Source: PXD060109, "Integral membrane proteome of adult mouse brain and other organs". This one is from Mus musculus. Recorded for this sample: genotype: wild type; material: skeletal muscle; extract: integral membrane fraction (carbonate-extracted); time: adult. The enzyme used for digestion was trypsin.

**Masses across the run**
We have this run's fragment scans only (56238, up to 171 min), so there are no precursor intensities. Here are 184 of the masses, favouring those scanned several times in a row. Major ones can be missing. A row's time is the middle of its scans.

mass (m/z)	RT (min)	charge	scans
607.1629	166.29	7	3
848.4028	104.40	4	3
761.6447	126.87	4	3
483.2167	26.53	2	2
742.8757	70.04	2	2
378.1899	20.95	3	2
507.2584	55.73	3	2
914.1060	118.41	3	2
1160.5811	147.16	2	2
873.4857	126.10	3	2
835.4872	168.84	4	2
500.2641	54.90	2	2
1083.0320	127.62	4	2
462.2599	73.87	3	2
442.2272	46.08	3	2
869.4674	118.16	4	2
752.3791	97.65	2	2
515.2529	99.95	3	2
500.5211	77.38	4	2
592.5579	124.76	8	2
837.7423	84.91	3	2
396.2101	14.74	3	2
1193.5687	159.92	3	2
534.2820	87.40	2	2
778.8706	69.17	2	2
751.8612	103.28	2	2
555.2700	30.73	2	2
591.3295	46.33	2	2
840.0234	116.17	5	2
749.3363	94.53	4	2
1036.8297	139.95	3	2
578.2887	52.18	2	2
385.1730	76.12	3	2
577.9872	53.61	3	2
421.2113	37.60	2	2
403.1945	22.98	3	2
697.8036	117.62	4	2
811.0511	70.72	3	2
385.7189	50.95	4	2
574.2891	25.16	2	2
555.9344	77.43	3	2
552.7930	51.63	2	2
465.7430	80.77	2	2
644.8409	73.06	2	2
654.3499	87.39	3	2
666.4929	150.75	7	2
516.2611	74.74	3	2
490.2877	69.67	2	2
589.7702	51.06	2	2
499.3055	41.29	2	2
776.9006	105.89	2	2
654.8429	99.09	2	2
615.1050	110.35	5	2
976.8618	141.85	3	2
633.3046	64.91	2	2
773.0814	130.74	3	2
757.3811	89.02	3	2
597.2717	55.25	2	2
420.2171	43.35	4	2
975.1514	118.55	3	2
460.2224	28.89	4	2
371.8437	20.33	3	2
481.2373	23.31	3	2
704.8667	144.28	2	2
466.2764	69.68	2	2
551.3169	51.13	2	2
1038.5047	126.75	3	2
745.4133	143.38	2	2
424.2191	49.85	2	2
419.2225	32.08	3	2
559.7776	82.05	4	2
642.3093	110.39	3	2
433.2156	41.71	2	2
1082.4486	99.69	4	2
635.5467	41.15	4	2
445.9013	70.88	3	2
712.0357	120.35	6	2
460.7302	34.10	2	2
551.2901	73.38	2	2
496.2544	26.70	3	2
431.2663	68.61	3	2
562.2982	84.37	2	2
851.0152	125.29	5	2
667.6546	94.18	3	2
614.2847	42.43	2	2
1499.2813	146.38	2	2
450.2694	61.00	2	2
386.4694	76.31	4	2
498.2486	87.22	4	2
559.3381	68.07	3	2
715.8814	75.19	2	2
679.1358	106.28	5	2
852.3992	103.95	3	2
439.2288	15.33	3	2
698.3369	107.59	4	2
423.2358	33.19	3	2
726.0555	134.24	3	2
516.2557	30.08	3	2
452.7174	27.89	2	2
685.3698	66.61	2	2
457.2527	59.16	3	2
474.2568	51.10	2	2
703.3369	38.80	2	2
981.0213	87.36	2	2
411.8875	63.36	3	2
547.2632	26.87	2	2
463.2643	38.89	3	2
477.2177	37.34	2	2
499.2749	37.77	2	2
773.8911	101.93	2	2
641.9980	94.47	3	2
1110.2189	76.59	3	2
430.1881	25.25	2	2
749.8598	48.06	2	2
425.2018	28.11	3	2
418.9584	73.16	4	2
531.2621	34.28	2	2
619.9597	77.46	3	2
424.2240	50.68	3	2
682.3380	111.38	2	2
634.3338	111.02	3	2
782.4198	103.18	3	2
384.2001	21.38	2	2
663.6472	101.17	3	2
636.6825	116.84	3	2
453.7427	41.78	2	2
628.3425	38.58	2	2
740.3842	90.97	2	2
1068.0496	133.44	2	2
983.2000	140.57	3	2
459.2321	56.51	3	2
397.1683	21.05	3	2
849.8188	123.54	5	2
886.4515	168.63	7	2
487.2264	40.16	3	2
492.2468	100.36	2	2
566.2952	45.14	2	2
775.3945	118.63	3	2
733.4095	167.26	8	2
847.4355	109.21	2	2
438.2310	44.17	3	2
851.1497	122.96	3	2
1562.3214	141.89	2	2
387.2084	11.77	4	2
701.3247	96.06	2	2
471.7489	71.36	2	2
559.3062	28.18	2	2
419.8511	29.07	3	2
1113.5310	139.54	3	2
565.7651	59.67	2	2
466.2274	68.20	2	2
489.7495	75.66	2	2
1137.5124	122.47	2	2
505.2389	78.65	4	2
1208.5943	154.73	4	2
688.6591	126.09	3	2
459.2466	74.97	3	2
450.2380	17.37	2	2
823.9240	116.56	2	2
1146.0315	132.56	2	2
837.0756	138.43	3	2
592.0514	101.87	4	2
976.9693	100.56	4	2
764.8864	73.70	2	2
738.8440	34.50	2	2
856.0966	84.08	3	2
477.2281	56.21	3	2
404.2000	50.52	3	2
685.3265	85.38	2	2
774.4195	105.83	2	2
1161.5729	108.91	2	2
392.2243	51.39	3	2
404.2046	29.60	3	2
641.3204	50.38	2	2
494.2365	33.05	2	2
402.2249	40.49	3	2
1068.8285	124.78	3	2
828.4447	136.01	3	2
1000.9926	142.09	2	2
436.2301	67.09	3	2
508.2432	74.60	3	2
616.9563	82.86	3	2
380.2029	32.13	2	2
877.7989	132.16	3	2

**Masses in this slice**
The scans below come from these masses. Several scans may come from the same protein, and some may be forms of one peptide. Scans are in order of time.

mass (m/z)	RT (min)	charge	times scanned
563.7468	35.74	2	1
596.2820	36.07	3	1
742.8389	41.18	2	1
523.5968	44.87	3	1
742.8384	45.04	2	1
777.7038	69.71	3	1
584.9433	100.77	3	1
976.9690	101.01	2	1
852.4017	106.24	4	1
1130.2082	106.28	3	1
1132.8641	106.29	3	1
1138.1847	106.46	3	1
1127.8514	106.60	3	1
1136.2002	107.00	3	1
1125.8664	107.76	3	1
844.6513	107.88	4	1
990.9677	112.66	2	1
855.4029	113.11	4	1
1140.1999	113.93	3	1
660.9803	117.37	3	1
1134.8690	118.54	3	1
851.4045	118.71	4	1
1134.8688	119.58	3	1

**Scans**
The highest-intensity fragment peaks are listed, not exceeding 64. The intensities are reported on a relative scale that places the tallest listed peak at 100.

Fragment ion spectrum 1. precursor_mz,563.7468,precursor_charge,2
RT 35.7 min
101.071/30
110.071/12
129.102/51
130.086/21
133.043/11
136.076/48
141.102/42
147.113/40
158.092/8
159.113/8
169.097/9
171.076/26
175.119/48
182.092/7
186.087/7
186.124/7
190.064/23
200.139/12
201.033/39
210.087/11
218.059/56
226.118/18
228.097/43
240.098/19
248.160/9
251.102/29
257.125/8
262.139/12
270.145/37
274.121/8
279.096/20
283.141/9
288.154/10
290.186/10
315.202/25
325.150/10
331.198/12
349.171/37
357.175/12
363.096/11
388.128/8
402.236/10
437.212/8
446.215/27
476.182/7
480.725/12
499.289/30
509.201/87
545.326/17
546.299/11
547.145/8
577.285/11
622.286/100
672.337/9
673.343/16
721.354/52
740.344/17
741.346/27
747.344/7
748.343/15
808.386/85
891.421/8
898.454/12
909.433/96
Proposed sequence: GC[+57.0215]TSVIC[+57.0215]SDK (near certain)
Matched peaks: 147.113 y1+; 262.139 y2+; 349.171 y3+; 509.201 y4+; 622.286 y5+; 721.354 y6+; 808.386 y7+; 909.433 y8+; 218.059 b2+; 129.102 y1-H2O+; 130.086 y1-NH3+; 891.421 y8-H2O+; 446.215 y8-H2O++; 388.128 b4-H2O+; 190.064 a2+; 270.145 internal TSV-H2O; 274.121 internal IC[+57.0215]; 288.154 internal TSV; 363.096 internal C[+57.0215]SD; 476.182 internal IC[+57.0215]SD; 133.043 imm(C(cam))

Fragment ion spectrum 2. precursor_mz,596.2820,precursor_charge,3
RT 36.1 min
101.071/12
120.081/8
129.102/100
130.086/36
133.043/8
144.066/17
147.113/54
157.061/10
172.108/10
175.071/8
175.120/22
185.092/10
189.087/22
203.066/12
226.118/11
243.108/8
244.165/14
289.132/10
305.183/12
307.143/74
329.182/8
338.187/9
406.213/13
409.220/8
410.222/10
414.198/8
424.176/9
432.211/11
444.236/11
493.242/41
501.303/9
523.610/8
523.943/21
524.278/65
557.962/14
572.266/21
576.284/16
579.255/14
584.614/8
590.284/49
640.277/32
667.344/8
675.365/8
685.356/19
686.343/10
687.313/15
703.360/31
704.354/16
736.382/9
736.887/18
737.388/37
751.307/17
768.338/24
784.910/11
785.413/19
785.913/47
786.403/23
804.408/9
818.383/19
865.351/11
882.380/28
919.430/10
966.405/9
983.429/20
Proposed sequence: SDKTGTLTTNQM[+15.9949]SVC[+57.0215]K (near certain)
Matched peaks: 147.113 y1+; 307.143 y2+; 406.213 y3+; 493.242 y4+; 640.277 y5+; 768.338 y6+; 882.380 y7+; 983.429 y8+; 203.066 b2+; 432.211 b4+; 590.284 b6+; 703.360 b7+; 804.408 b8+; 129.102 y1-H2O+; 130.086 y1-NH3+; 289.132 y2-H2O+; 576.284 y5-CH4SO+; 751.307 y6-NH3+; 818.383 y7-CH4SO+; 865.351 y7-NH3+; 919.430 y8-CH4SO+; 966.405 y8-NH3+; 414.198 b4-H2O+; 572.266 b6-H2O+; 685.356 b7-H2O+; 686.343 b7-NH3+; 786.403 b8-H2O+; 175.071 a2+; 675.365 a7+; 243.108 internal NQ; 101.071 imm(Q); 133.043 imm(C(cam))

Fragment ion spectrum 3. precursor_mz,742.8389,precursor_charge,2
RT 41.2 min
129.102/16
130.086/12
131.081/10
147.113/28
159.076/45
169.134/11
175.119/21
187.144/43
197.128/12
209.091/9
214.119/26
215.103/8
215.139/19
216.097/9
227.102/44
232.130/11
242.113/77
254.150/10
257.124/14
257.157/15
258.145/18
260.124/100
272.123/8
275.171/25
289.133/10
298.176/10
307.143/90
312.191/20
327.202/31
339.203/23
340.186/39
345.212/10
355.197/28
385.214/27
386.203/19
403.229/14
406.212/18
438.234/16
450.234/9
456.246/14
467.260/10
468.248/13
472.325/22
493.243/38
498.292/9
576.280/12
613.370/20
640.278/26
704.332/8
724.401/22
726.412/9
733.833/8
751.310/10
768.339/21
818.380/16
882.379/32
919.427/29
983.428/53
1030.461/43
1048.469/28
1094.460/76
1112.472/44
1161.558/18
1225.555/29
Compared with scan 2, the neutral mass is about 302.16 Da lighter. Recurring here: that scan's y1+, y2+, y3+, y4+, y5+, y6+, y7+ and y8+.
Proposed sequence: TGTLT[+27.9949]TNQM[+15.9949]SVC[+57.0215]K (very likely)
Matched peaks: 147.113 y1+; 307.143 y2+; 406.212 y3+; 493.243 y4+; 640.278 y5+; 768.339 y6+; 882.379 y7+; 983.428 y8+; 1112.472 y9+; 1225.555 y10+; 159.076 b2+; 260.124 b3+; 129.102 y1-H2O+; 130.086 y1-NH3+; 289.133 y2-H2O+; 576.280 y5-CH4SO+; 751.310 y6-NH3+; 818.380 y7-CH4SO+; 919.427 y8-CH4SO+; 1048.469 y9-CH4SO+; 1094.460 y9-H2O+; 1161.558 y10-CH4SO+; 242.113 b3-H2O+; 355.197 b4-H2O+; 131.081 a2+; 232.130 a3+; 733.833 precursor-H2O++; 187.144 internal TL-CO; 197.128 internal TL-H2O; 215.139 internal TL; 216.097 internal TN

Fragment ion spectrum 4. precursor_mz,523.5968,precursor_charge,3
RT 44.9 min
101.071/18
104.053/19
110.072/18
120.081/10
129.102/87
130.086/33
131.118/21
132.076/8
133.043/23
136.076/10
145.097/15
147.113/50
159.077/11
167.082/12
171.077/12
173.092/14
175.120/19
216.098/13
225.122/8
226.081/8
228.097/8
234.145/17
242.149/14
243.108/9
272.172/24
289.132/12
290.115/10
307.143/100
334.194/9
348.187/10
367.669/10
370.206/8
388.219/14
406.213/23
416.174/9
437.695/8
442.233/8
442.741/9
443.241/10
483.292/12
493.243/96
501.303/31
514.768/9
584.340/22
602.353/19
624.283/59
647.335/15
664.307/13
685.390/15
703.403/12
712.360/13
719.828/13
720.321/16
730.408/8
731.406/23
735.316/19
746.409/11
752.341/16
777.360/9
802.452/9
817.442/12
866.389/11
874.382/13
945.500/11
Against scan 2, this peptide measures about 218.06 Da lighter. The peaks in common include that scan's y1+, y2+, y3+ and y4+.
Proposed sequence: KTGTLTTNQMSVC[+57.0215]K (near certain)
Matched peaks: 147.113 y1+; 307.143 y2+; 406.213 y3+; 493.243 y4+; 624.283 y5+; 752.341 y6+; 866.389 y7+; 388.219 b4+; 501.303 b5+; 602.353 b6+; 703.403 b7+; 817.442 b8+; 945.500 b9+; 129.102 y1-H2O+; 130.086 y1-NH3+; 289.132 y2-H2O+; 290.115 y2-NH3+; 735.316 y6-NH3+; 367.669 y6-H2O++; 370.206 b4-H2O+; 483.292 b5-H2O+; 242.149 b5-H2O++; 584.340 b6-H2O+; 685.390 b7-H2O+; 159.077 internal TG; 216.098 internal TN; 243.108 internal NQ; 101.071 imm(Q); 104.053 imm(M); 133.043 imm(C(cam))

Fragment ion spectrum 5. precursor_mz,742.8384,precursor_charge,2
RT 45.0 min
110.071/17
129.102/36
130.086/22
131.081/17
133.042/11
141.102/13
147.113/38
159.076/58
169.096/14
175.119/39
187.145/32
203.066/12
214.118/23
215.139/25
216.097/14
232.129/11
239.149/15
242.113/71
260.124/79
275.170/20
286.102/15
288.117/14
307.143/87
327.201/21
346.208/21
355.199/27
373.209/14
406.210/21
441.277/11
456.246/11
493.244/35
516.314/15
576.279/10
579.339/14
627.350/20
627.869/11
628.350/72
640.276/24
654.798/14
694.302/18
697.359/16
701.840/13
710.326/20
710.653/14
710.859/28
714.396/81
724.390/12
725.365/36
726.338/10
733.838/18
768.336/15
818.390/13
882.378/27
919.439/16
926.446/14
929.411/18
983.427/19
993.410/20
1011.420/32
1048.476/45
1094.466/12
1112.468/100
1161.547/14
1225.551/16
Same precursor as scan 3, but 4 min later. A modification may sit on another residue here, which would move the fragments between the two sites. The peaks in common include that scan's y2+, y3+, y4+, y5+, y6+, y7+, y9+ and y10+.
Proposed sequence: TGTLTT[+27.9949]NQM[+15.9949]SVC[+57.0215]K (very likely); alternatively TGTLT[+27.9949]TNQM[+15.9949]SVC[+57.0215]K (long shot)
The doubt is over which residue is modified.
Matched peaks for the leading candidate: 147.113 y1+; 307.143 y2+; 406.210 y3+; 493.244 y4+; 640.276 y5+; 768.336 y6+; 882.378 y7+; 1011.420 y8+; 1112.468 y9+; 1225.551 y10+; 159.076 b2+; 260.124 b3+; 373.209 b4+; 129.102 y1-H2O+; 130.086 y1-NH3+; 576.279 y5-CH4SO+; 993.410 y8-H2O+; 1048.476 y9-CH4SO+; 1094.466 y9-H2O+; 1161.547 y10-CH4SO+; 654.798 y11-H2O++; 242.113 b3-H2O+; 355.199 b4-H2O+; 456.246 b5-H2O+; 131.081 a2+; 232.129 a3+; 733.838 precursor-H2O++; 187.145 internal TL-CO; 215.139 internal TL; 133.042 imm(C(cam))

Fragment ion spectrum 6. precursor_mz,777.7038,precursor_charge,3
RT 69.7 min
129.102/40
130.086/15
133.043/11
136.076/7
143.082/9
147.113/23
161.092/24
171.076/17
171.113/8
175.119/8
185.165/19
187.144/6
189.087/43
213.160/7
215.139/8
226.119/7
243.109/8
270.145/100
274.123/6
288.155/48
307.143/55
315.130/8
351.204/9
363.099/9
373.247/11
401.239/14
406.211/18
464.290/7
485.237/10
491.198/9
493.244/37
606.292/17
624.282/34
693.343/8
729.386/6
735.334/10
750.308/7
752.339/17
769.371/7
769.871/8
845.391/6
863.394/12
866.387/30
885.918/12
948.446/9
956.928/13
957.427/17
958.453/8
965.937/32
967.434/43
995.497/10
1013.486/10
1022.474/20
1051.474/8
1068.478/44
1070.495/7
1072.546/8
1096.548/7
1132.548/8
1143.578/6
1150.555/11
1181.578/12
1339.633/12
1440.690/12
Relative to scan 4, the neutral mass is about 762.32 Da heavier. Shared peaks include scan 4's y1+, y2+, y3+, y4+, y5+, y6+ and y7+.
Proposed sequence: TSVIC[+57.0215]SDKTGTLTTNQMSVC[+57.0215]K (near certain)
Matched peaks: 147.113 y1+; 307.143 y2+; 406.211 y3+; 493.244 y4+; 624.282 y5+; 752.339 y6+; 866.387 y7+; 967.434 y8+; 1068.478 y9+; 1339.633 y12+; 1440.690 y13+; 885.918 y16++; 965.937 y17++; 1022.474 y18++; 189.087 b2+; 288.155 b3+; 401.239 b4+; 129.102 y1-H2O+; 130.086 y1-NH3+; 956.928 y17-H2O++; 957.427 y17-NH3++; 171.076 b2-H2O+; 270.145 b3-H2O+; 161.092 a2+; 373.247 a4+; 185.165 internal VI-CO; 187.144 internal TL-CO; 213.160 internal VI; 215.139 internal TL; 243.109 internal NQ; 274.123 internal IC[+57.0215]; 363.099 internal C[+57.0215]SD; 133.043 imm(C(cam))

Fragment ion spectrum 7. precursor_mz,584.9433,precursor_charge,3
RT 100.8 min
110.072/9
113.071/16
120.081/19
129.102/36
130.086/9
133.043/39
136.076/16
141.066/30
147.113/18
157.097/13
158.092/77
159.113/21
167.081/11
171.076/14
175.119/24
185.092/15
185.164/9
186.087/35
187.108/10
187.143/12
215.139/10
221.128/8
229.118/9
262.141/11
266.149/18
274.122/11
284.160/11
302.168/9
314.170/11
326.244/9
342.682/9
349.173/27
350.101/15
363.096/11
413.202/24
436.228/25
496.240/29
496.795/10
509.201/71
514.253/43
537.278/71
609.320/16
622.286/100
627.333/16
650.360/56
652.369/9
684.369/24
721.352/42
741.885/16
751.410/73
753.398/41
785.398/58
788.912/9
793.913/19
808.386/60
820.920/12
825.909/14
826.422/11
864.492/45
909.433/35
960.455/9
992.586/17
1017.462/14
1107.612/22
Against scan 1, the neutral mass is about 626.33 Da heavier. Recurring here: scan 1's y1+, y2+, y3+, y4+, y5+, y6+, y7+ and y8+.
Proposed sequence: PSVETLGC[+57.0215]TSVIC[+57.0215]SDK (near certain)
Matched peaks: 147.113 y1+; 262.141 y2+; 349.173 y3+; 509.201 y4+; 622.286 y5+; 721.352 y6+; 808.386 y7+; 909.433 y8+; 185.092 b2+; 284.160 b3+; 413.202 b4+; 514.253 b5+; 627.333 b6+; 129.102 y1-H2O+; 130.086 y1-NH3+; 167.081 b2-H2O+; 266.149 b3-H2O+; 496.240 b5-H2O+; 609.320 b6-H2O+; 157.097 a2+; 363.096 internal C[+57.0215]SD; 133.043 imm(C(cam))

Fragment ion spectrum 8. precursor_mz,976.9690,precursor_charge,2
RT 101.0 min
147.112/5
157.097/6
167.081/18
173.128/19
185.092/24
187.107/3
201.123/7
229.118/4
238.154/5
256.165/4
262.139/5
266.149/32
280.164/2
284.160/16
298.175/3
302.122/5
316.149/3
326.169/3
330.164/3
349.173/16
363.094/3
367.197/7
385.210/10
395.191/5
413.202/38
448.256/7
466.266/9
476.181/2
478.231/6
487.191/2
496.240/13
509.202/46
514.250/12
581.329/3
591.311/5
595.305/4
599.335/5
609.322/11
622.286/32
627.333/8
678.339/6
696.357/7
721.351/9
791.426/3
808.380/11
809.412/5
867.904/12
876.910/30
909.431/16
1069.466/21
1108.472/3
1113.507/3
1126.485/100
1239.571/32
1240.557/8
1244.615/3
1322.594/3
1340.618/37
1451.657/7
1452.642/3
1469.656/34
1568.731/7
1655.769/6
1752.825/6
Compared with scan 7, this peptide measures about 200.12 Da heavier. Shared peaks include scan 7's y1+, y2+, y3+, y4+, y5+, y6+, y7+ and y8+. Shifted by that mass: that scan's b2+ to 385.210 (b4+ here).
Proposed sequence: SLPSVETLGC[+57.0215]TSVIC[+57.0215]SDK (near certain)
Matched peaks: 147.112 y1+; 262.139 y2+; 349.173 y3+; 509.202 y4+; 622.286 y5+; 721.351 y6+; 808.380 y7+; 909.431 y8+; 1069.466 y9+; 1126.485 y10+; 1239.571 y11+; 1340.618 y12+; 1469.656 y13+; 1568.731 y14+; 1655.769 y15+; 1752.825 y16+; 876.910 y16++; 201.123 b2+; 298.175 b3+; 385.210 b4+; 1108.472 y10-H2O+; 1322.594 y12-H2O+; 1451.657 y13-H2O+; 1452.642 y13-NH3+; 867.904 y16-H2O++; 280.164 b3-H2O+; 367.197 b4-H2O+; 466.266 b5-H2O+; 595.305 b6-H2O+; 696.357 b7-H2O+; 173.128 a2+; 157.097 internal PS-CO; 167.081 internal PS-H2O; 185.092 internal PS; 187.107 internal SV; 229.118 internal VE; 266.149 internal PSV-H2O; 284.160 internal PSV; 316.149 internal SVE; 330.164 internal VET; 363.094 internal C[+57.0215]SD; 413.202 internal PSVE; 476.181 internal IC[+57.0215]SD; 514.250 internal PSVET; 627.333 internal PSVETL

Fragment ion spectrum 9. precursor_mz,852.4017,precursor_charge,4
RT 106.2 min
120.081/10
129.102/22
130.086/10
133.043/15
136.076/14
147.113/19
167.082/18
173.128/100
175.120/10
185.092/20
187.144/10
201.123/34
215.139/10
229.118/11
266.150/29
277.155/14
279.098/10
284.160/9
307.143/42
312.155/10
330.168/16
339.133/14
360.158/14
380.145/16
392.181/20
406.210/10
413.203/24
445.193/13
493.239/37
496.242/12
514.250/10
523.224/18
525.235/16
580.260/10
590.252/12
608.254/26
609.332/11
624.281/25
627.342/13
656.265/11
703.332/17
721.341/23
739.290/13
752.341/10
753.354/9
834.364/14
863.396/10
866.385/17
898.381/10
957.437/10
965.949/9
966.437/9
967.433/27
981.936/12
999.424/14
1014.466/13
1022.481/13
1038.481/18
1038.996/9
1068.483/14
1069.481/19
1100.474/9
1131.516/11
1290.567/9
Proposed sequence: no reliable match

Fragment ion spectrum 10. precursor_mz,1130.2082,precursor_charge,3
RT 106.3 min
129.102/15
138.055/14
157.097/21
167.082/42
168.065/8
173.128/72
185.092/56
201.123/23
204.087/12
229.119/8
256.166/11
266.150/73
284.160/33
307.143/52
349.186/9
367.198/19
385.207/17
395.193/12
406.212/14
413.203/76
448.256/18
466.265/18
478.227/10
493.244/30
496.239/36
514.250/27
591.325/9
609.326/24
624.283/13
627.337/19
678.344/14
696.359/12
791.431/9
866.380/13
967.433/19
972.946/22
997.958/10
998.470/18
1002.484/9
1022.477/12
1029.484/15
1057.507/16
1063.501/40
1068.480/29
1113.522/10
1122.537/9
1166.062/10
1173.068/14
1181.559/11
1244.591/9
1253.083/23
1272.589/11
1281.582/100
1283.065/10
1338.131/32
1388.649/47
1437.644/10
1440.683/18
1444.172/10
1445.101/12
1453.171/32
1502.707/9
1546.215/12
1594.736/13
Relative to scan 6, this peptide measures about 1057.51 Da heavier. The peaks in common include scan 6's y2+, y3+, y4+, y5+, y7+, y8+, y9+ and y13+.
Proposed sequence: SLPSVETLGC[+57.0215]TSVIC[+71.0371]SDKTGTLTTNQMSVC[+57.0215]K (likely)
Matched peaks: 307.143 y2+; 406.212 y3+; 493.244 y4+; 624.283 y5+; 866.380 y7+; 967.433 y8+; 1068.480 y9+; 1181.559 y10+; 1440.683 y13+; 972.946 y17++; 1029.484 y18++; 1122.537 y20++; 1173.068 y21++; 1253.083 y22++; 1281.582 y23++; 1338.131 y24++; 1388.649 y25++; 1453.171 y26++; 1502.707 y27++; 1546.215 y28++; 1594.736 y29++; 1063.501 y29+++; 201.123 b2+; 385.207 b4+; 129.102 y1-H2O+; 1113.522 y20-H2O++; 1272.589 y23-H2O++; 1444.172 y26-H2O++; 367.198 b4-H2O+; 466.265 b5-H2O+; 696.359 b7-H2O+; 173.128 a2+; 157.097 internal PS-CO; 167.082 internal PS-H2O; 185.092 internal PS; 229.119 internal VE; 266.150 internal PSV-H2O; 284.160 internal PSV; 413.203 internal PSVE; 514.250 internal PSVET; 627.337 internal PSVETL

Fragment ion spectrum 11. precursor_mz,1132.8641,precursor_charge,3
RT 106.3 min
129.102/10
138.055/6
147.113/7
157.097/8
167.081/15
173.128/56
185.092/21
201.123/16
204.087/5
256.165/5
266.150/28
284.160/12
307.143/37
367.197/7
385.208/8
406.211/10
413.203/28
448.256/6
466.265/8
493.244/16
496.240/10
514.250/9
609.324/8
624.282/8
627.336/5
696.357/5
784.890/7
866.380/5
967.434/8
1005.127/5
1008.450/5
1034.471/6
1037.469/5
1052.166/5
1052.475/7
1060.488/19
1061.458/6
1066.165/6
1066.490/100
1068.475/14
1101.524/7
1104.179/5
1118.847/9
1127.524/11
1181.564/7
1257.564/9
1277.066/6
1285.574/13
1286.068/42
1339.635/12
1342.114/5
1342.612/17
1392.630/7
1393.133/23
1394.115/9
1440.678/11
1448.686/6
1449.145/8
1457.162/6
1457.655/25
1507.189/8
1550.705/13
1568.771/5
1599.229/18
Relative to scan 6, the neutral mass is about 1065.48 Da heavier. The peaks in common include scan 6's y3+, y4+, y5+, y7+, y8+, y9+, y12+ and y13+.
Proposed sequence: SLPSVETLGC[+57.0215]TSVIC[+57.0215]SDKTGTLTTNQMSVC[+57.0215]K, carrying a sodium ion in place of a proton (+21.982 Da) at an undetermined site (very likely)
Matched peaks: 147.113 y1+; 307.143 y2+; 406.211 y3+; 493.244 y4+; 624.282 y5+; 866.380 y7+; 967.434 y8+; 1068.475 y9+; 1181.564 y10+; 1339.635 y12+; 1440.678 y13+; 1568.771 y14+; 784.890 y14++; 1285.574 y23++; 1342.114 y24++; 1392.630 y25++; 1457.162 y26++; 201.123 b2+; 385.208 b4+; 129.102 y1-H2O+; 1277.066 y23-NH3++; 367.197 b4-H2O+; 466.265 b5-H2O+; 696.357 b7-H2O+; 173.128 a2+; 266.150 internal PSV-H2O; 284.160 internal PSV; 413.203 internal PSVE; 514.250 internal PSVET; 627.336 internal PSVETL

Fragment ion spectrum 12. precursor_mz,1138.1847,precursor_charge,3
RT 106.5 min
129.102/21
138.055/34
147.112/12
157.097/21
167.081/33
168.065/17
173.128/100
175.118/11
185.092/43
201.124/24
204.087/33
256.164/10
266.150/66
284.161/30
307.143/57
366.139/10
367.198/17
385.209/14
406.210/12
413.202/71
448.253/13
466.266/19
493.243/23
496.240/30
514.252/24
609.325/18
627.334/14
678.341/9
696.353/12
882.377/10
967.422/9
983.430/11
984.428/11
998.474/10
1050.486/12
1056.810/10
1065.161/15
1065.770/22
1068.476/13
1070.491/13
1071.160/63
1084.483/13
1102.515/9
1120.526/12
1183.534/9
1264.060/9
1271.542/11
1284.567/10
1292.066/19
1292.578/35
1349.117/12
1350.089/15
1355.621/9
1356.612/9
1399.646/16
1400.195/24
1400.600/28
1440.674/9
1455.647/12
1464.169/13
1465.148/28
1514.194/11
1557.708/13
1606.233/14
Proposed sequence: SLPSVETLGC[+57.0215]TSVIC[+57.0215]SDKTGTLTTNQMSVC[+57.0215]K with a calcium ion in place of two protons (+37.947 Da); the site is not settled (toss-up)
Matched peaks: 147.112 y1+; 307.143 y2+; 406.210 y3+; 493.243 y4+; 967.422 y8+; 1068.476 y9+; 1440.674 y13+; 1350.089 y24++; 1400.600 y25++; 1465.148 y26++; 201.124 b2+; 385.209 b4+; 129.102 y1-H2O+; 367.198 b4-H2O+; 466.266 b5-H2O+; 696.353 b7-H2O+; 173.128 a2+; 266.150 internal PSV-H2O; 284.161 internal PSV; 413.202 internal PSVE; 514.252 internal PSVET; 627.334 internal PSVETL

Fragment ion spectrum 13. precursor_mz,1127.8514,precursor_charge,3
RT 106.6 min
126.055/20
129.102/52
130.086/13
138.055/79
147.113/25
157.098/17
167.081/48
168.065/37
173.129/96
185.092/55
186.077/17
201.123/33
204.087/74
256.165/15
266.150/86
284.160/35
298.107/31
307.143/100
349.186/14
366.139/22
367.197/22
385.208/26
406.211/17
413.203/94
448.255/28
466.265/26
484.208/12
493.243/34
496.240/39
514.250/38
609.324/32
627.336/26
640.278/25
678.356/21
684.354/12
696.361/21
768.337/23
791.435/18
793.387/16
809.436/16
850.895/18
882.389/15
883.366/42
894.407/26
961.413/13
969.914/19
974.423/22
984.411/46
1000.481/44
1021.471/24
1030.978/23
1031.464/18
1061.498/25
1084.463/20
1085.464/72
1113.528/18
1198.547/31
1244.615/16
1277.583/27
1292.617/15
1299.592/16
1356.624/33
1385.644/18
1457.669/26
Proposed sequence: SLPSVETLGC[+47.9847]TSVIC[+57.0215]SDKTGTLTTNQM[+15.9949]SVC[+57.0215]K (long shot)
Matched peaks: 147.113 y1+; 307.143 y2+; 406.211 y3+; 493.243 y4+; 640.278 y5+; 768.337 y6+; 201.123 b2+; 385.208 b4+; 129.102 y1-H2O+; 130.086 y1-NH3+; 1021.471 y18-H2O++; 367.197 b4-H2O+; 466.265 b5-H2O+; 696.361 b7-H2O+; 809.436 b8-H2O+; 173.129 a2+; 266.150 internal PSV-H2O; 284.160 internal PSV; 413.203 internal PSVE; 514.250 internal PSVET; 627.336 internal PSVETL

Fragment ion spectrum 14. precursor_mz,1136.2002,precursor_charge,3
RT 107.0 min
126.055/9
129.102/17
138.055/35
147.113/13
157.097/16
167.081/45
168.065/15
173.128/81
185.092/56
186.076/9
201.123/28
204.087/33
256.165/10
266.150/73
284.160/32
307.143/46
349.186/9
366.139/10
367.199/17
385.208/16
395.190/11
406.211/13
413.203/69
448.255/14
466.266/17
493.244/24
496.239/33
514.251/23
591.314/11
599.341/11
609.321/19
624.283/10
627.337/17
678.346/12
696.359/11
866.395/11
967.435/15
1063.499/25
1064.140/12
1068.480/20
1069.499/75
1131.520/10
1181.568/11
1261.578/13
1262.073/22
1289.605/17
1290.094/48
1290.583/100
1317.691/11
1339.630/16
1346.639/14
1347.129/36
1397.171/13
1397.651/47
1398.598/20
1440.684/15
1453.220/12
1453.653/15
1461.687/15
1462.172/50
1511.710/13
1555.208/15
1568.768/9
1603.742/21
Proposed sequence: unknown

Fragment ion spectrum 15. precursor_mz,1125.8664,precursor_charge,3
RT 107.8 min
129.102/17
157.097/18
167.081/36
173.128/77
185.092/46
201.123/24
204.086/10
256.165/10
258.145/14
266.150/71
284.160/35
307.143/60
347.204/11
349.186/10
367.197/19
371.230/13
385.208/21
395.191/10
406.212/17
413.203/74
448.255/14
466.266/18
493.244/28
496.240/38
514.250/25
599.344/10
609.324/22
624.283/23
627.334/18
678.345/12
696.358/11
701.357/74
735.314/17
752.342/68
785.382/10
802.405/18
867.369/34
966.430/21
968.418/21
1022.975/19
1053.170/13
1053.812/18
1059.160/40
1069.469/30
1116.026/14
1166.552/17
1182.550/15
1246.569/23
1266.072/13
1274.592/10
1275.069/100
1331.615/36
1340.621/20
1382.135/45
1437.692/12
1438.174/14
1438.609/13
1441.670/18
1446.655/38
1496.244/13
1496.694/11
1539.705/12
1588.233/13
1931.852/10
Against scan 11, this peptide measures about 20.99 Da lighter. Shared peaks include scan 11's b2+, b4+, y2+, y3+, y4+ and y5+. Shifted by that mass, divided by the ion's charge: scan 11's y23++ to 1275.069, y24++ to 1331.615, y25++ to 1382.135, y26++ to 1446.655.
Proposed sequence: SLPSVETLGC[+57.0215]TSVIC[+57.0215]SDKTGTLTTN[+0.9840]QMSVC[+57.0215]K (near certain)
Matched peaks: 307.143 y2+; 406.212 y3+; 493.244 y4+; 624.283 y5+; 752.342 y6+; 867.369 y7+; 968.418 y8+; 1069.469 y9+; 1182.550 y10+; 1340.621 y12+; 1441.670 y13+; 785.382 y14++; 1931.852 y17+; 966.430 y17++; 1022.975 y18++; 1116.026 y20++; 1166.552 y21++; 1246.569 y22++; 1275.069 y23++; 1331.615 y24++; 1382.135 y25++; 1446.655 y26++; 1539.705 y28++; 1588.233 y29++; 1059.160 y29+++; 201.123 b2+; 385.208 b4+; 129.102 y1-H2O+; 735.314 y6-NH3+; 1266.072 y23-H2O++; 367.197 b4-H2O+; 466.266 b5-H2O+; 696.358 b7-H2O+; 173.128 a2+; 157.097 internal PS-CO; 167.081 internal PS-H2O; 185.092 internal PS; 266.150 internal PSV-H2O; 284.160 internal PSV; 413.203 internal PSVE; 514.250 internal PSVET; 627.334 internal PSVETL

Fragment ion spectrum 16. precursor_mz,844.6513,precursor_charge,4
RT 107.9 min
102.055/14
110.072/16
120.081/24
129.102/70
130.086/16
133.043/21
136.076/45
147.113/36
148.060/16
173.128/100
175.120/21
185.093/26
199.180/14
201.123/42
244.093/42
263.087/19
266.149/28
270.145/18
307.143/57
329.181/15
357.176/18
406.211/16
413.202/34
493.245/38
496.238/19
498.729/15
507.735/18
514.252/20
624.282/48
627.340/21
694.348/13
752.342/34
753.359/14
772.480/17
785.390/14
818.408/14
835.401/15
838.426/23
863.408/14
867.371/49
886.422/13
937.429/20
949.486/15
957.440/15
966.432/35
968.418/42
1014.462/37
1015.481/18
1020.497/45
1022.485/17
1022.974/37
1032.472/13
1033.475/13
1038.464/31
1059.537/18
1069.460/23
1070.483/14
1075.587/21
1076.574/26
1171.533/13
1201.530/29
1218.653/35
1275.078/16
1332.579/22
Same neutral mass as scan 15, at another charge and at about the same time. Shared peaks include that scan's y6+, y7+, y8+, y9+, y14++, y17++, y18++ and y23++.
Proposed sequence: SLPSVETLGC[+57.0215]TSVIC[+57.0215]SDKTGTLTTN[+0.9840]QMSVC[+57.0215]K (very likely)
Matched peaks: 147.113 y1+; 307.143 y2+; 406.211 y3+; 493.245 y4+; 624.282 y5+; 752.342 y6+; 867.371 y7+; 968.418 y8+; 1069.460 y9+; 785.390 y14++; 886.422 y16++; 966.432 y17++; 1022.974 y18++; 1275.078 y23++; 201.123 b2+; 129.102 y1-H2O+; 130.086 y1-NH3+; 1014.462 y18-NH3++; 173.128 a2+; 185.093 internal PS; 244.093 internal N[+0.9840]Q; 413.202 internal PSVE; 514.252 internal PSVET; 627.340 internal PSVETL; 102.055 imm(E); 133.043 imm(C(cam))

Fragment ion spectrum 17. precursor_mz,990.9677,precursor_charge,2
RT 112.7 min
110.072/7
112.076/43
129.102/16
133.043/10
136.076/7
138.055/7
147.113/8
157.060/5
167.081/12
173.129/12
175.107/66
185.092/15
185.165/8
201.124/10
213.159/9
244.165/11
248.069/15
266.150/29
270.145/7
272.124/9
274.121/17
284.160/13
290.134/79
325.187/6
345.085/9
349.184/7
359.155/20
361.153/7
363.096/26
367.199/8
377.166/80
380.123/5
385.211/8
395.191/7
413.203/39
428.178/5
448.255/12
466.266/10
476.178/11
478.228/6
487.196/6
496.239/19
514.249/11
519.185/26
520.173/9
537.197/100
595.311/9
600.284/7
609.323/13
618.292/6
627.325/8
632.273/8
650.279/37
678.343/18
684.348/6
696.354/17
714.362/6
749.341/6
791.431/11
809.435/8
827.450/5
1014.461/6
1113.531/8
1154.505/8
Compared with scan 8, this peptide measures about 28.00 Da heavier. Shared peaks include scan 8's b2+ and b4+. Shifted by that mass: that scan's y1+ to 175.107, y2+ to 290.134, y3+ to 377.166, y4+ to 537.197, y5+ to 650.279.
Proposed sequence: SLPSVETLGC[+57.0215]TSVIC[+57.0215]SDK[+27.9949] (very likely)
Matched peaks: 175.107 y1+; 290.134 y2+; 377.166 y3+; 537.197 y4+; 650.279 y5+; 749.341 y6+; 201.124 b2+; 385.211 b4+; 714.362 b7+; 827.450 b8+; 272.124 y2-H2O+; 359.155 y3-H2O+; 519.185 y4-H2O+; 520.173 y4-NH3+; 632.273 y5-H2O+; 367.199 b4-H2O+; 466.266 b5-H2O+; 595.311 b6-H2O+; 696.354 b7-H2O+; 809.435 b8-H2O+; 173.129 a2+; 167.081 internal PS-H2O; 185.092 internal PS; 185.165 internal VI-CO; 213.159 internal VI; 248.069 internal C[+57.0215]S; 266.150 internal PSV-H2O; 274.121 internal IC[+57.0215]; 284.160 internal PSV; 345.085 internal C[+57.0215]SD-H2O; 361.153 internal IC[+57.0215]S; 363.096 internal C[+57.0215]SD; 413.203 internal PSVE; 476.178 internal IC[+57.0215]SD; 514.249 internal PSVET; 133.043 imm(C(cam))

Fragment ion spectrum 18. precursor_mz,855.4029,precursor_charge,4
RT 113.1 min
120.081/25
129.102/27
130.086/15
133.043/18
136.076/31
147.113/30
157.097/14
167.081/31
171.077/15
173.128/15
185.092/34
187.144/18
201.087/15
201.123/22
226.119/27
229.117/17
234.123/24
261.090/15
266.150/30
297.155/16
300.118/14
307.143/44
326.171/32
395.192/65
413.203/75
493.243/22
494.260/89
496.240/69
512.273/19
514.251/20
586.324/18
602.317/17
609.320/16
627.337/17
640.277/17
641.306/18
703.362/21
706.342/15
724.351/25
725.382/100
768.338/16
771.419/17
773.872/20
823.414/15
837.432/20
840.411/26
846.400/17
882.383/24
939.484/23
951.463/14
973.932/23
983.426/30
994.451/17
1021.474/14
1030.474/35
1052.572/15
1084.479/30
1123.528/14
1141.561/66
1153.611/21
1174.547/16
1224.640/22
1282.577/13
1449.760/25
Against scan 3, this peptide measures about 1933.92 Da heavier. Recurring here: that scan's y1+, y2+, y4+, y5+, y6+, y7+ and y8+.
Proposed sequence: [+27.9949]-SLPSVETLGC[+57.0215]TSVIC[+57.0215]SDKTGTLTTNQM[+15.9949]SVC[+57.0215]K (very likely)
Matched peaks: 147.113 y1+; 307.143 y2+; 493.243 y4+; 640.277 y5+; 768.338 y6+; 882.383 y7+; 983.426 y8+; 1084.479 y9+; 973.932 y17++; 1030.474 y18++; 1123.528 y20++; 1282.577 y23++; 229.117 b2+; 326.171 b3+; 413.203 b4+; 512.273 b5+; 641.306 b6+; 129.102 y1-H2O+; 130.086 y1-NH3+; 1021.474 y18-H2O++; 395.192 b4-H2O+; 494.260 b5-H2O+; 724.351 b7-H2O+; 837.432 b8-H2O+; 201.123 a2+; 157.097 internal PS-CO; 167.081 internal PS-H2O; 185.092 internal PS; 514.251 internal PSVET; 627.337 internal PSVETL; 133.043 imm(C(cam))

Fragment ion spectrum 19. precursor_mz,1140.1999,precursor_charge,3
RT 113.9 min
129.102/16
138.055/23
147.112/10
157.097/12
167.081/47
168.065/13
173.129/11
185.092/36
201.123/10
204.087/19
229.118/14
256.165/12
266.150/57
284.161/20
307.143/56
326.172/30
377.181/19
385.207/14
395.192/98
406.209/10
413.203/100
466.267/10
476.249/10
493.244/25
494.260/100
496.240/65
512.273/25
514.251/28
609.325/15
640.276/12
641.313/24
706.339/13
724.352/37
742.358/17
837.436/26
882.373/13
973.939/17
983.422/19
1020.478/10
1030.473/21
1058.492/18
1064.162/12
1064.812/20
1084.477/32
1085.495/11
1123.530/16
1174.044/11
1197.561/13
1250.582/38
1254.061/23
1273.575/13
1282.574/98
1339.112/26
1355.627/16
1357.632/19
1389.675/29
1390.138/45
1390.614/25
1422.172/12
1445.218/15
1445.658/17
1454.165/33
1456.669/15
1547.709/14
Same neutral mass as scan 18, at another charge. Shared peaks include that scan's y5+, y7+, y8+, y9+, y17++, y18++, y20++ and y23++.
Proposed sequence: [+27.9949]-SLPSVETLGC[+57.0215]TSVIC[+57.0215]SDKTGTLTTNQM[+15.9949]SVC[+57.0215]K (very likely)
Matched peaks: 147.112 y1+; 307.143 y2+; 406.209 y3+; 493.244 y4+; 640.276 y5+; 882.373 y7+; 983.422 y8+; 1084.477 y9+; 1197.561 y10+; 1355.627 y12+; 1456.669 y13+; 973.939 y17++; 1030.473 y18++; 1123.530 y20++; 1174.044 y21++; 1254.061 y22++; 1282.574 y23++; 1339.112 y24++; 1454.165 y26++; 1064.162 y29+++; 229.118 b2+; 326.172 b3+; 413.203 b4+; 512.273 b5+; 641.313 b6+; 742.358 b7+; 1390.138 b26++; 129.102 y1-H2O+; 1020.478 y9-CH4SO+; 1250.582 y23-CH4SO++; 1273.575 y23-H2O++; 1445.658 y26-NH3++; 395.192 b4-H2O+; 494.260 b5-H2O+; 724.352 b7-H2O+; 837.436 b8-H2O+; 1547.709 b29-H2O++; 201.123 a2+; 385.207 a4+; 157.097 internal PS-CO; 167.081 internal PS-H2O; 185.092 internal PS; 266.150 internal PSV-H2O; 284.161 internal PSV; 514.251 internal PSVET

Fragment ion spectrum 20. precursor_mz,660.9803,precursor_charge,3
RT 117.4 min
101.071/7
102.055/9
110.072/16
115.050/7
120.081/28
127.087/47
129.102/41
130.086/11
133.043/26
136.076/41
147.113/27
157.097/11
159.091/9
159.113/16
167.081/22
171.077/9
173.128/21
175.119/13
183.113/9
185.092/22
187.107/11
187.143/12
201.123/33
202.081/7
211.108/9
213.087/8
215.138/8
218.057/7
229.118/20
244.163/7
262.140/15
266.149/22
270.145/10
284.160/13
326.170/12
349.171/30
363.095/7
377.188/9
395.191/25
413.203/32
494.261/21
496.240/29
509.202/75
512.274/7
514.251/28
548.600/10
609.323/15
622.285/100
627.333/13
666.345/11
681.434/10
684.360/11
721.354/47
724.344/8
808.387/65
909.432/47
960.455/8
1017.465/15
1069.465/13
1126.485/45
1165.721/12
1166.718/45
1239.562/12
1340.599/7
Against scan 8, the neutral mass is about 28.00 Da heavier. Recurring here: scan 8's y4+, y5+, y6+, y7+, y8+, y9+, y10+ and y11+. Moved by the same mass: scan 8's b2+ to 229.118, b3+ to 326.170, b4+ to 413.203.
Proposed sequence: [+27.9949]-SLPSVETLGC[+57.0215]TSVIC[+57.0215]SDK (likely); alternatively S[+27.9949]LPSVETLGC[+57.0215]TSVIC[+57.0215]SDK (long shot)
The doubt is over which residue is modified.
Matched peaks for the leading candidate: 147.113 y1+; 262.140 y2+; 349.171 y3+; 509.202 y4+; 622.285 y5+; 721.354 y6+; 808.387 y7+; 909.432 y8+; 1069.465 y9+; 1126.485 y10+; 1239.562 y11+; 229.118 b2+; 326.170 b3+; 413.203 b4+; 512.274 b5+; 129.102 y1-H2O+; 130.086 y1-NH3+; 211.108 b2-H2O+; 395.191 b4-H2O+; 494.261 b5-H2O+; 724.344 b7-H2O+; 201.123 a2+; 157.097 internal PS-CO; 159.113 internal SV-CO; 167.081 internal PS-H2O; 185.092 internal PS; 187.107 internal SV; 187.143 internal TL-CO; 215.138 internal TL; 218.057 internal GC[+57.0215]; 266.149 internal PSV-H2O; 284.160 internal PSV; 363.095 internal C[+57.0215]SD; 514.251 internal PSVET; 627.333 internal PSVETL; 102.055 imm(E); 133.043 imm(C(cam))

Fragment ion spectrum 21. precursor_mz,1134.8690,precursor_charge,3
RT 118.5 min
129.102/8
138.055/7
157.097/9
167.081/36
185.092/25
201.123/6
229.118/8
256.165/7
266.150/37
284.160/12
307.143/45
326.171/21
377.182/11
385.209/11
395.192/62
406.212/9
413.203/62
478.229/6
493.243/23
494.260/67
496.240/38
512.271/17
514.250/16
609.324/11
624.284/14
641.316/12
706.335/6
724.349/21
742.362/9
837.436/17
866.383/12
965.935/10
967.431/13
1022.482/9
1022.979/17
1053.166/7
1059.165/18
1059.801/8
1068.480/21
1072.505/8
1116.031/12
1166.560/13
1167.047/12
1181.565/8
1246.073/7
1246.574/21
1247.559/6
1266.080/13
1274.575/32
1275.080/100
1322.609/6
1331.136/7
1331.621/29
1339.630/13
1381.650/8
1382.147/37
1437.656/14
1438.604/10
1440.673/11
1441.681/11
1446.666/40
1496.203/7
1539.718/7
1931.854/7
Compared with scan 19, this peptide measures about 15.99 Da lighter. Shared peaks include that scan's b3+, b4+, b5+, b6+, b7+, y2+, y3+ and y4+. Shifted by that mass: that scan's y5+ to 624.284, y7+ to 866.383, y8+ to 967.431, y9+ to 1068.480, y10+ to 1181.565.
Proposed sequence: [+27.9949]-SLPSVETLGC[+57.0215]TSVIC[+57.0215]SDKTGTLTTNQMSVC[+57.0215]K (very likely)
Matched peaks: 307.143 y2+; 406.212 y3+; 493.243 y4+; 624.284 y5+; 866.383 y7+; 967.431 y8+; 1068.480 y9+; 1181.565 y10+; 1339.630 y12+; 1440.673 y13+; 965.935 y17++; 1022.482 y18++; 1246.073 y22++; 1274.575 y23++; 1381.650 y25++; 229.118 b2+; 326.171 b3+; 413.203 b4+; 512.271 b5+; 641.316 b6+; 742.362 b7+; 1072.505 b10+; 129.102 y1-H2O+; 1322.609 y12-NH3+; 1437.656 y26-NH3++; 395.192 b4-H2O+; 494.260 b5-H2O+; 724.349 b7-H2O+; 837.436 b8-H2O+; 1446.666 b27-H2O++; 1539.718 b29-H2O++; 201.123 a2+; 385.209 a4+; 157.097 internal PS-CO; 167.081 internal PS-H2O; 185.092 internal PS; 266.150 internal PSV-H2O; 284.160 internal PSV; 514.250 internal PSVET; 1022.979 y18++ M+1; 1441.681 y13+ M+1

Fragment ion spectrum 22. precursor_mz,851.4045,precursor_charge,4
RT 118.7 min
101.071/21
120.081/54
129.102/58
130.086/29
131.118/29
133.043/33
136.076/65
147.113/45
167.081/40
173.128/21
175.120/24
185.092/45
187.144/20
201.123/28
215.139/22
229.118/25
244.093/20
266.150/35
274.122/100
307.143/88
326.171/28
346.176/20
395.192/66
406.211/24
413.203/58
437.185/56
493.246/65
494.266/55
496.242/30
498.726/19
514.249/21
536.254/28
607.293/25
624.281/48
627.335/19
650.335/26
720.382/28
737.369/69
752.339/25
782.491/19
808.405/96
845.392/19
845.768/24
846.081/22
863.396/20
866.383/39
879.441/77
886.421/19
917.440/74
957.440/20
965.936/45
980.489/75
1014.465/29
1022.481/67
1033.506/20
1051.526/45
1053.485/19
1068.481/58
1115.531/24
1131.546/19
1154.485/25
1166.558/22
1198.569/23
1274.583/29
Same neutral mass as scan 21, in a different charge state and at about the same time. Recurring here: scan 21's y3+, y4+, y5+, y7+, y9+, y17++, y18++ and y23++.
Proposed sequence: [+27.9949]-SLPSVETLGC[+57.0215]TSVIC[+57.0215]SDKTGTLTTNQMSVC[+57.0215]K (very likely)
Matched peaks: 147.113 y1+; 307.143 y2+; 406.211 y3+; 493.246 y4+; 624.281 y5+; 752.339 y6+; 866.383 y7+; 1068.481 y9+; 965.936 y17++; 1022.481 y18++; 1115.531 y20++; 1274.583 y23++; 229.118 b2+; 326.171 b3+; 413.203 b4+; 129.102 y1-H2O+; 130.086 y1-NH3+; 395.192 b4-H2O+; 494.266 b5-H2O+; 201.123 a2+; 514.249 internal PSVET; 627.335 internal PSVETL; 101.071 imm(Q); 133.043 imm(C(cam))

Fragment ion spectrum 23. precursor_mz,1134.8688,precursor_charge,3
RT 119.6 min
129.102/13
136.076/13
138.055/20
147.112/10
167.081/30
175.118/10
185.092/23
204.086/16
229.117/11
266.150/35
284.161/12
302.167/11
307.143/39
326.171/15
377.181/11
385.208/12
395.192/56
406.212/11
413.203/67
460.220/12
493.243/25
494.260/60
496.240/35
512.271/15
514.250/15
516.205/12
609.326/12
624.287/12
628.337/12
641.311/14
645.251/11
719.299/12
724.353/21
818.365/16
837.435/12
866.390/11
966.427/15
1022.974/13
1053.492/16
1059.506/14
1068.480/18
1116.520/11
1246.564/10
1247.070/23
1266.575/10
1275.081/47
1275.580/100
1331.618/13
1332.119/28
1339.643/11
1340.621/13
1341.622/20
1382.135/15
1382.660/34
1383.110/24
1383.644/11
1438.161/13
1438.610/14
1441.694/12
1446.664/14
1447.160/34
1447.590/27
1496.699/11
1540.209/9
Proposed sequence: [+27.9949]-SLPSVETLGC[+57.0215]TSVIC[+57.0215]SDKTGTLTTNQMSVC[+57.0215]K (toss-up)
Matched peaks: 147.112 y1+; 307.143 y2+; 406.212 y3+; 493.243 y4+; 624.287 y5+; 866.390 y7+; 1068.480 y9+; 1339.643 y12+; 229.117 b2+; 326.171 b3+; 413.203 b4+; 512.271 b5+; 641.311 b6+; 129.102 y1-H2O+; 395.192 b4-H2O+; 494.260 b5-H2O+; 724.353 b7-H2O+; 837.435 b8-H2O+; 1446.664 b27-H2O++; 1447.160 b27-NH3++; 1540.209 b29-NH3++; 385.208 a4+; 266.150 internal PSV-H2O; 284.161 internal PSV; 460.220 internal SVIC[+57.0215]; 514.250 internal PSVET

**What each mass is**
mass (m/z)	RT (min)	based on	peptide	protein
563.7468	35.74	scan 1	GC[+57.0215]TSVIC[+57.0215]SDK	Atp2a1 (or a close relative)
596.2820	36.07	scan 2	SDKTGTLTTNQM[+15.9949]SVC[+57.0215]K	Atp2a1
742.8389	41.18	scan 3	TGTLT[+27.9949]TNQM[+15.9949]SVC[+57.0215]K	Atp2a1
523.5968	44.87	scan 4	KTGTLTTNQMSVC[+57.0215]K	Atp2a1
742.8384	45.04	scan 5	TGTLTT[+27.9949]NQM[+15.9949]SVC[+57.0215]K (site uncertain)	Atp2a1
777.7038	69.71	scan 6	TSVIC[+57.0215]SDKTGTLTTNQMSVC[+57.0215]K	Atp2a1
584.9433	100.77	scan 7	PSVETLGC[+57.0215]TSVIC[+57.0215]SDK	Atp2a1 (or a close relative)
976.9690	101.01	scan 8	SLPSVETLGC[+57.0215]TSVIC[+57.0215]SDK	Atp2a1 (or a close relative)
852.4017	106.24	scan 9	unknown	-
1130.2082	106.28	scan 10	SLPSVETLGC[+57.0215]TSVIC[+71.0371]SDKTGTLTTNQMSVC[+57.0215]K (uncertain)	Atp2a1, if the peptide is right
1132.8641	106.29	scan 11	SLPSVETLGC[+57.0215]TSVIC[+57.0215]SDKTGTLTTNQMSVC[+57.0215]K with a sodium ion in place of a proton (+21.982 Da); the site is not settled	Atp2a1
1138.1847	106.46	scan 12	SLPSVETLGC[+57.0215]TSVIC[+57.0215]SDKTGTLTTNQMSVC[+57.0215]K with a calcium ion in place of two protons (+37.947 Da); the site is not settled (only a guess)	Atp2a1, if the peptide is right
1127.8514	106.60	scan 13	SLPSVETLGC[+47.9847]TSVIC[+57.0215]SDKTGTLTTNQM[+15.9949]SVC[+57.0215]K (only a guess)	Atp2a1, if the peptide is right
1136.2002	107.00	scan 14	unknown	-
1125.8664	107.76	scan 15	SLPSVETLGC[+57.0215]TSVIC[+57.0215]SDKTGTLTTN[+0.9840]QMSVC[+57.0215]K	Atp2a1
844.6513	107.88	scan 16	SLPSVETLGC[+57.0215]TSVIC[+57.0215]SDKTGTLTTN[+0.9840]QMSVC[+57.0215]K	Atp2a1
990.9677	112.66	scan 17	SLPSVETLGC[+57.0215]TSVIC[+57.0215]SDK[+27.9949]	Atp2a1 (or a close relative)
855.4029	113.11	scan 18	[+27.9949]-SLPSVETLGC[+57.0215]TSVIC[+57.0215]SDKTGTLTTNQM[+15.9949]SVC[+57.0215]K	Atp2a1
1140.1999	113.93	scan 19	[+27.9949]-SLPSVETLGC[+57.0215]TSVIC[+57.0215]SDKTGTLTTNQM[+15.9949]SVC[+57.0215]K	Atp2a1
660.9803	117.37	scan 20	[+27.9949]-SLPSVETLGC[+57.0215]TSVIC[+57.0215]SDK (site uncertain)	Atp2a1 (or a close relative)
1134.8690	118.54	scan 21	[+27.9949]-SLPSVETLGC[+57.0215]TSVIC[+57.0215]SDKTGTLTTNQMSVC[+57.0215]K	Atp2a1
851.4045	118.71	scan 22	[+27.9949]-SLPSVETLGC[+57.0215]TSVIC[+57.0215]SDKTGTLTTNQMSVC[+57.0215]K	Atp2a1
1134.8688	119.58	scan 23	[+27.9949]-SLPSVETLGC[+57.0215]TSVIC[+57.0215]SDKTGTLTTNQMSVC[+57.0215]K (only a guess)	Atp2a1, if the peptide is right

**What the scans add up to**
- Scans 1, 2, 3, 4, 5, 6, 7, 8, 11, 15, 16, 17, 18, 19, 20, 21 and 22: 8 peptides of Sarcoplasmic/endoplasmic reticulum calcium ATPase 1 (Atp2a1, Q8R429). These scans cover residues 335-365 of its 994 residues. 3 of the peptides could also come from a close relative. Scans 10, 12, 13 and 23 may belong here too.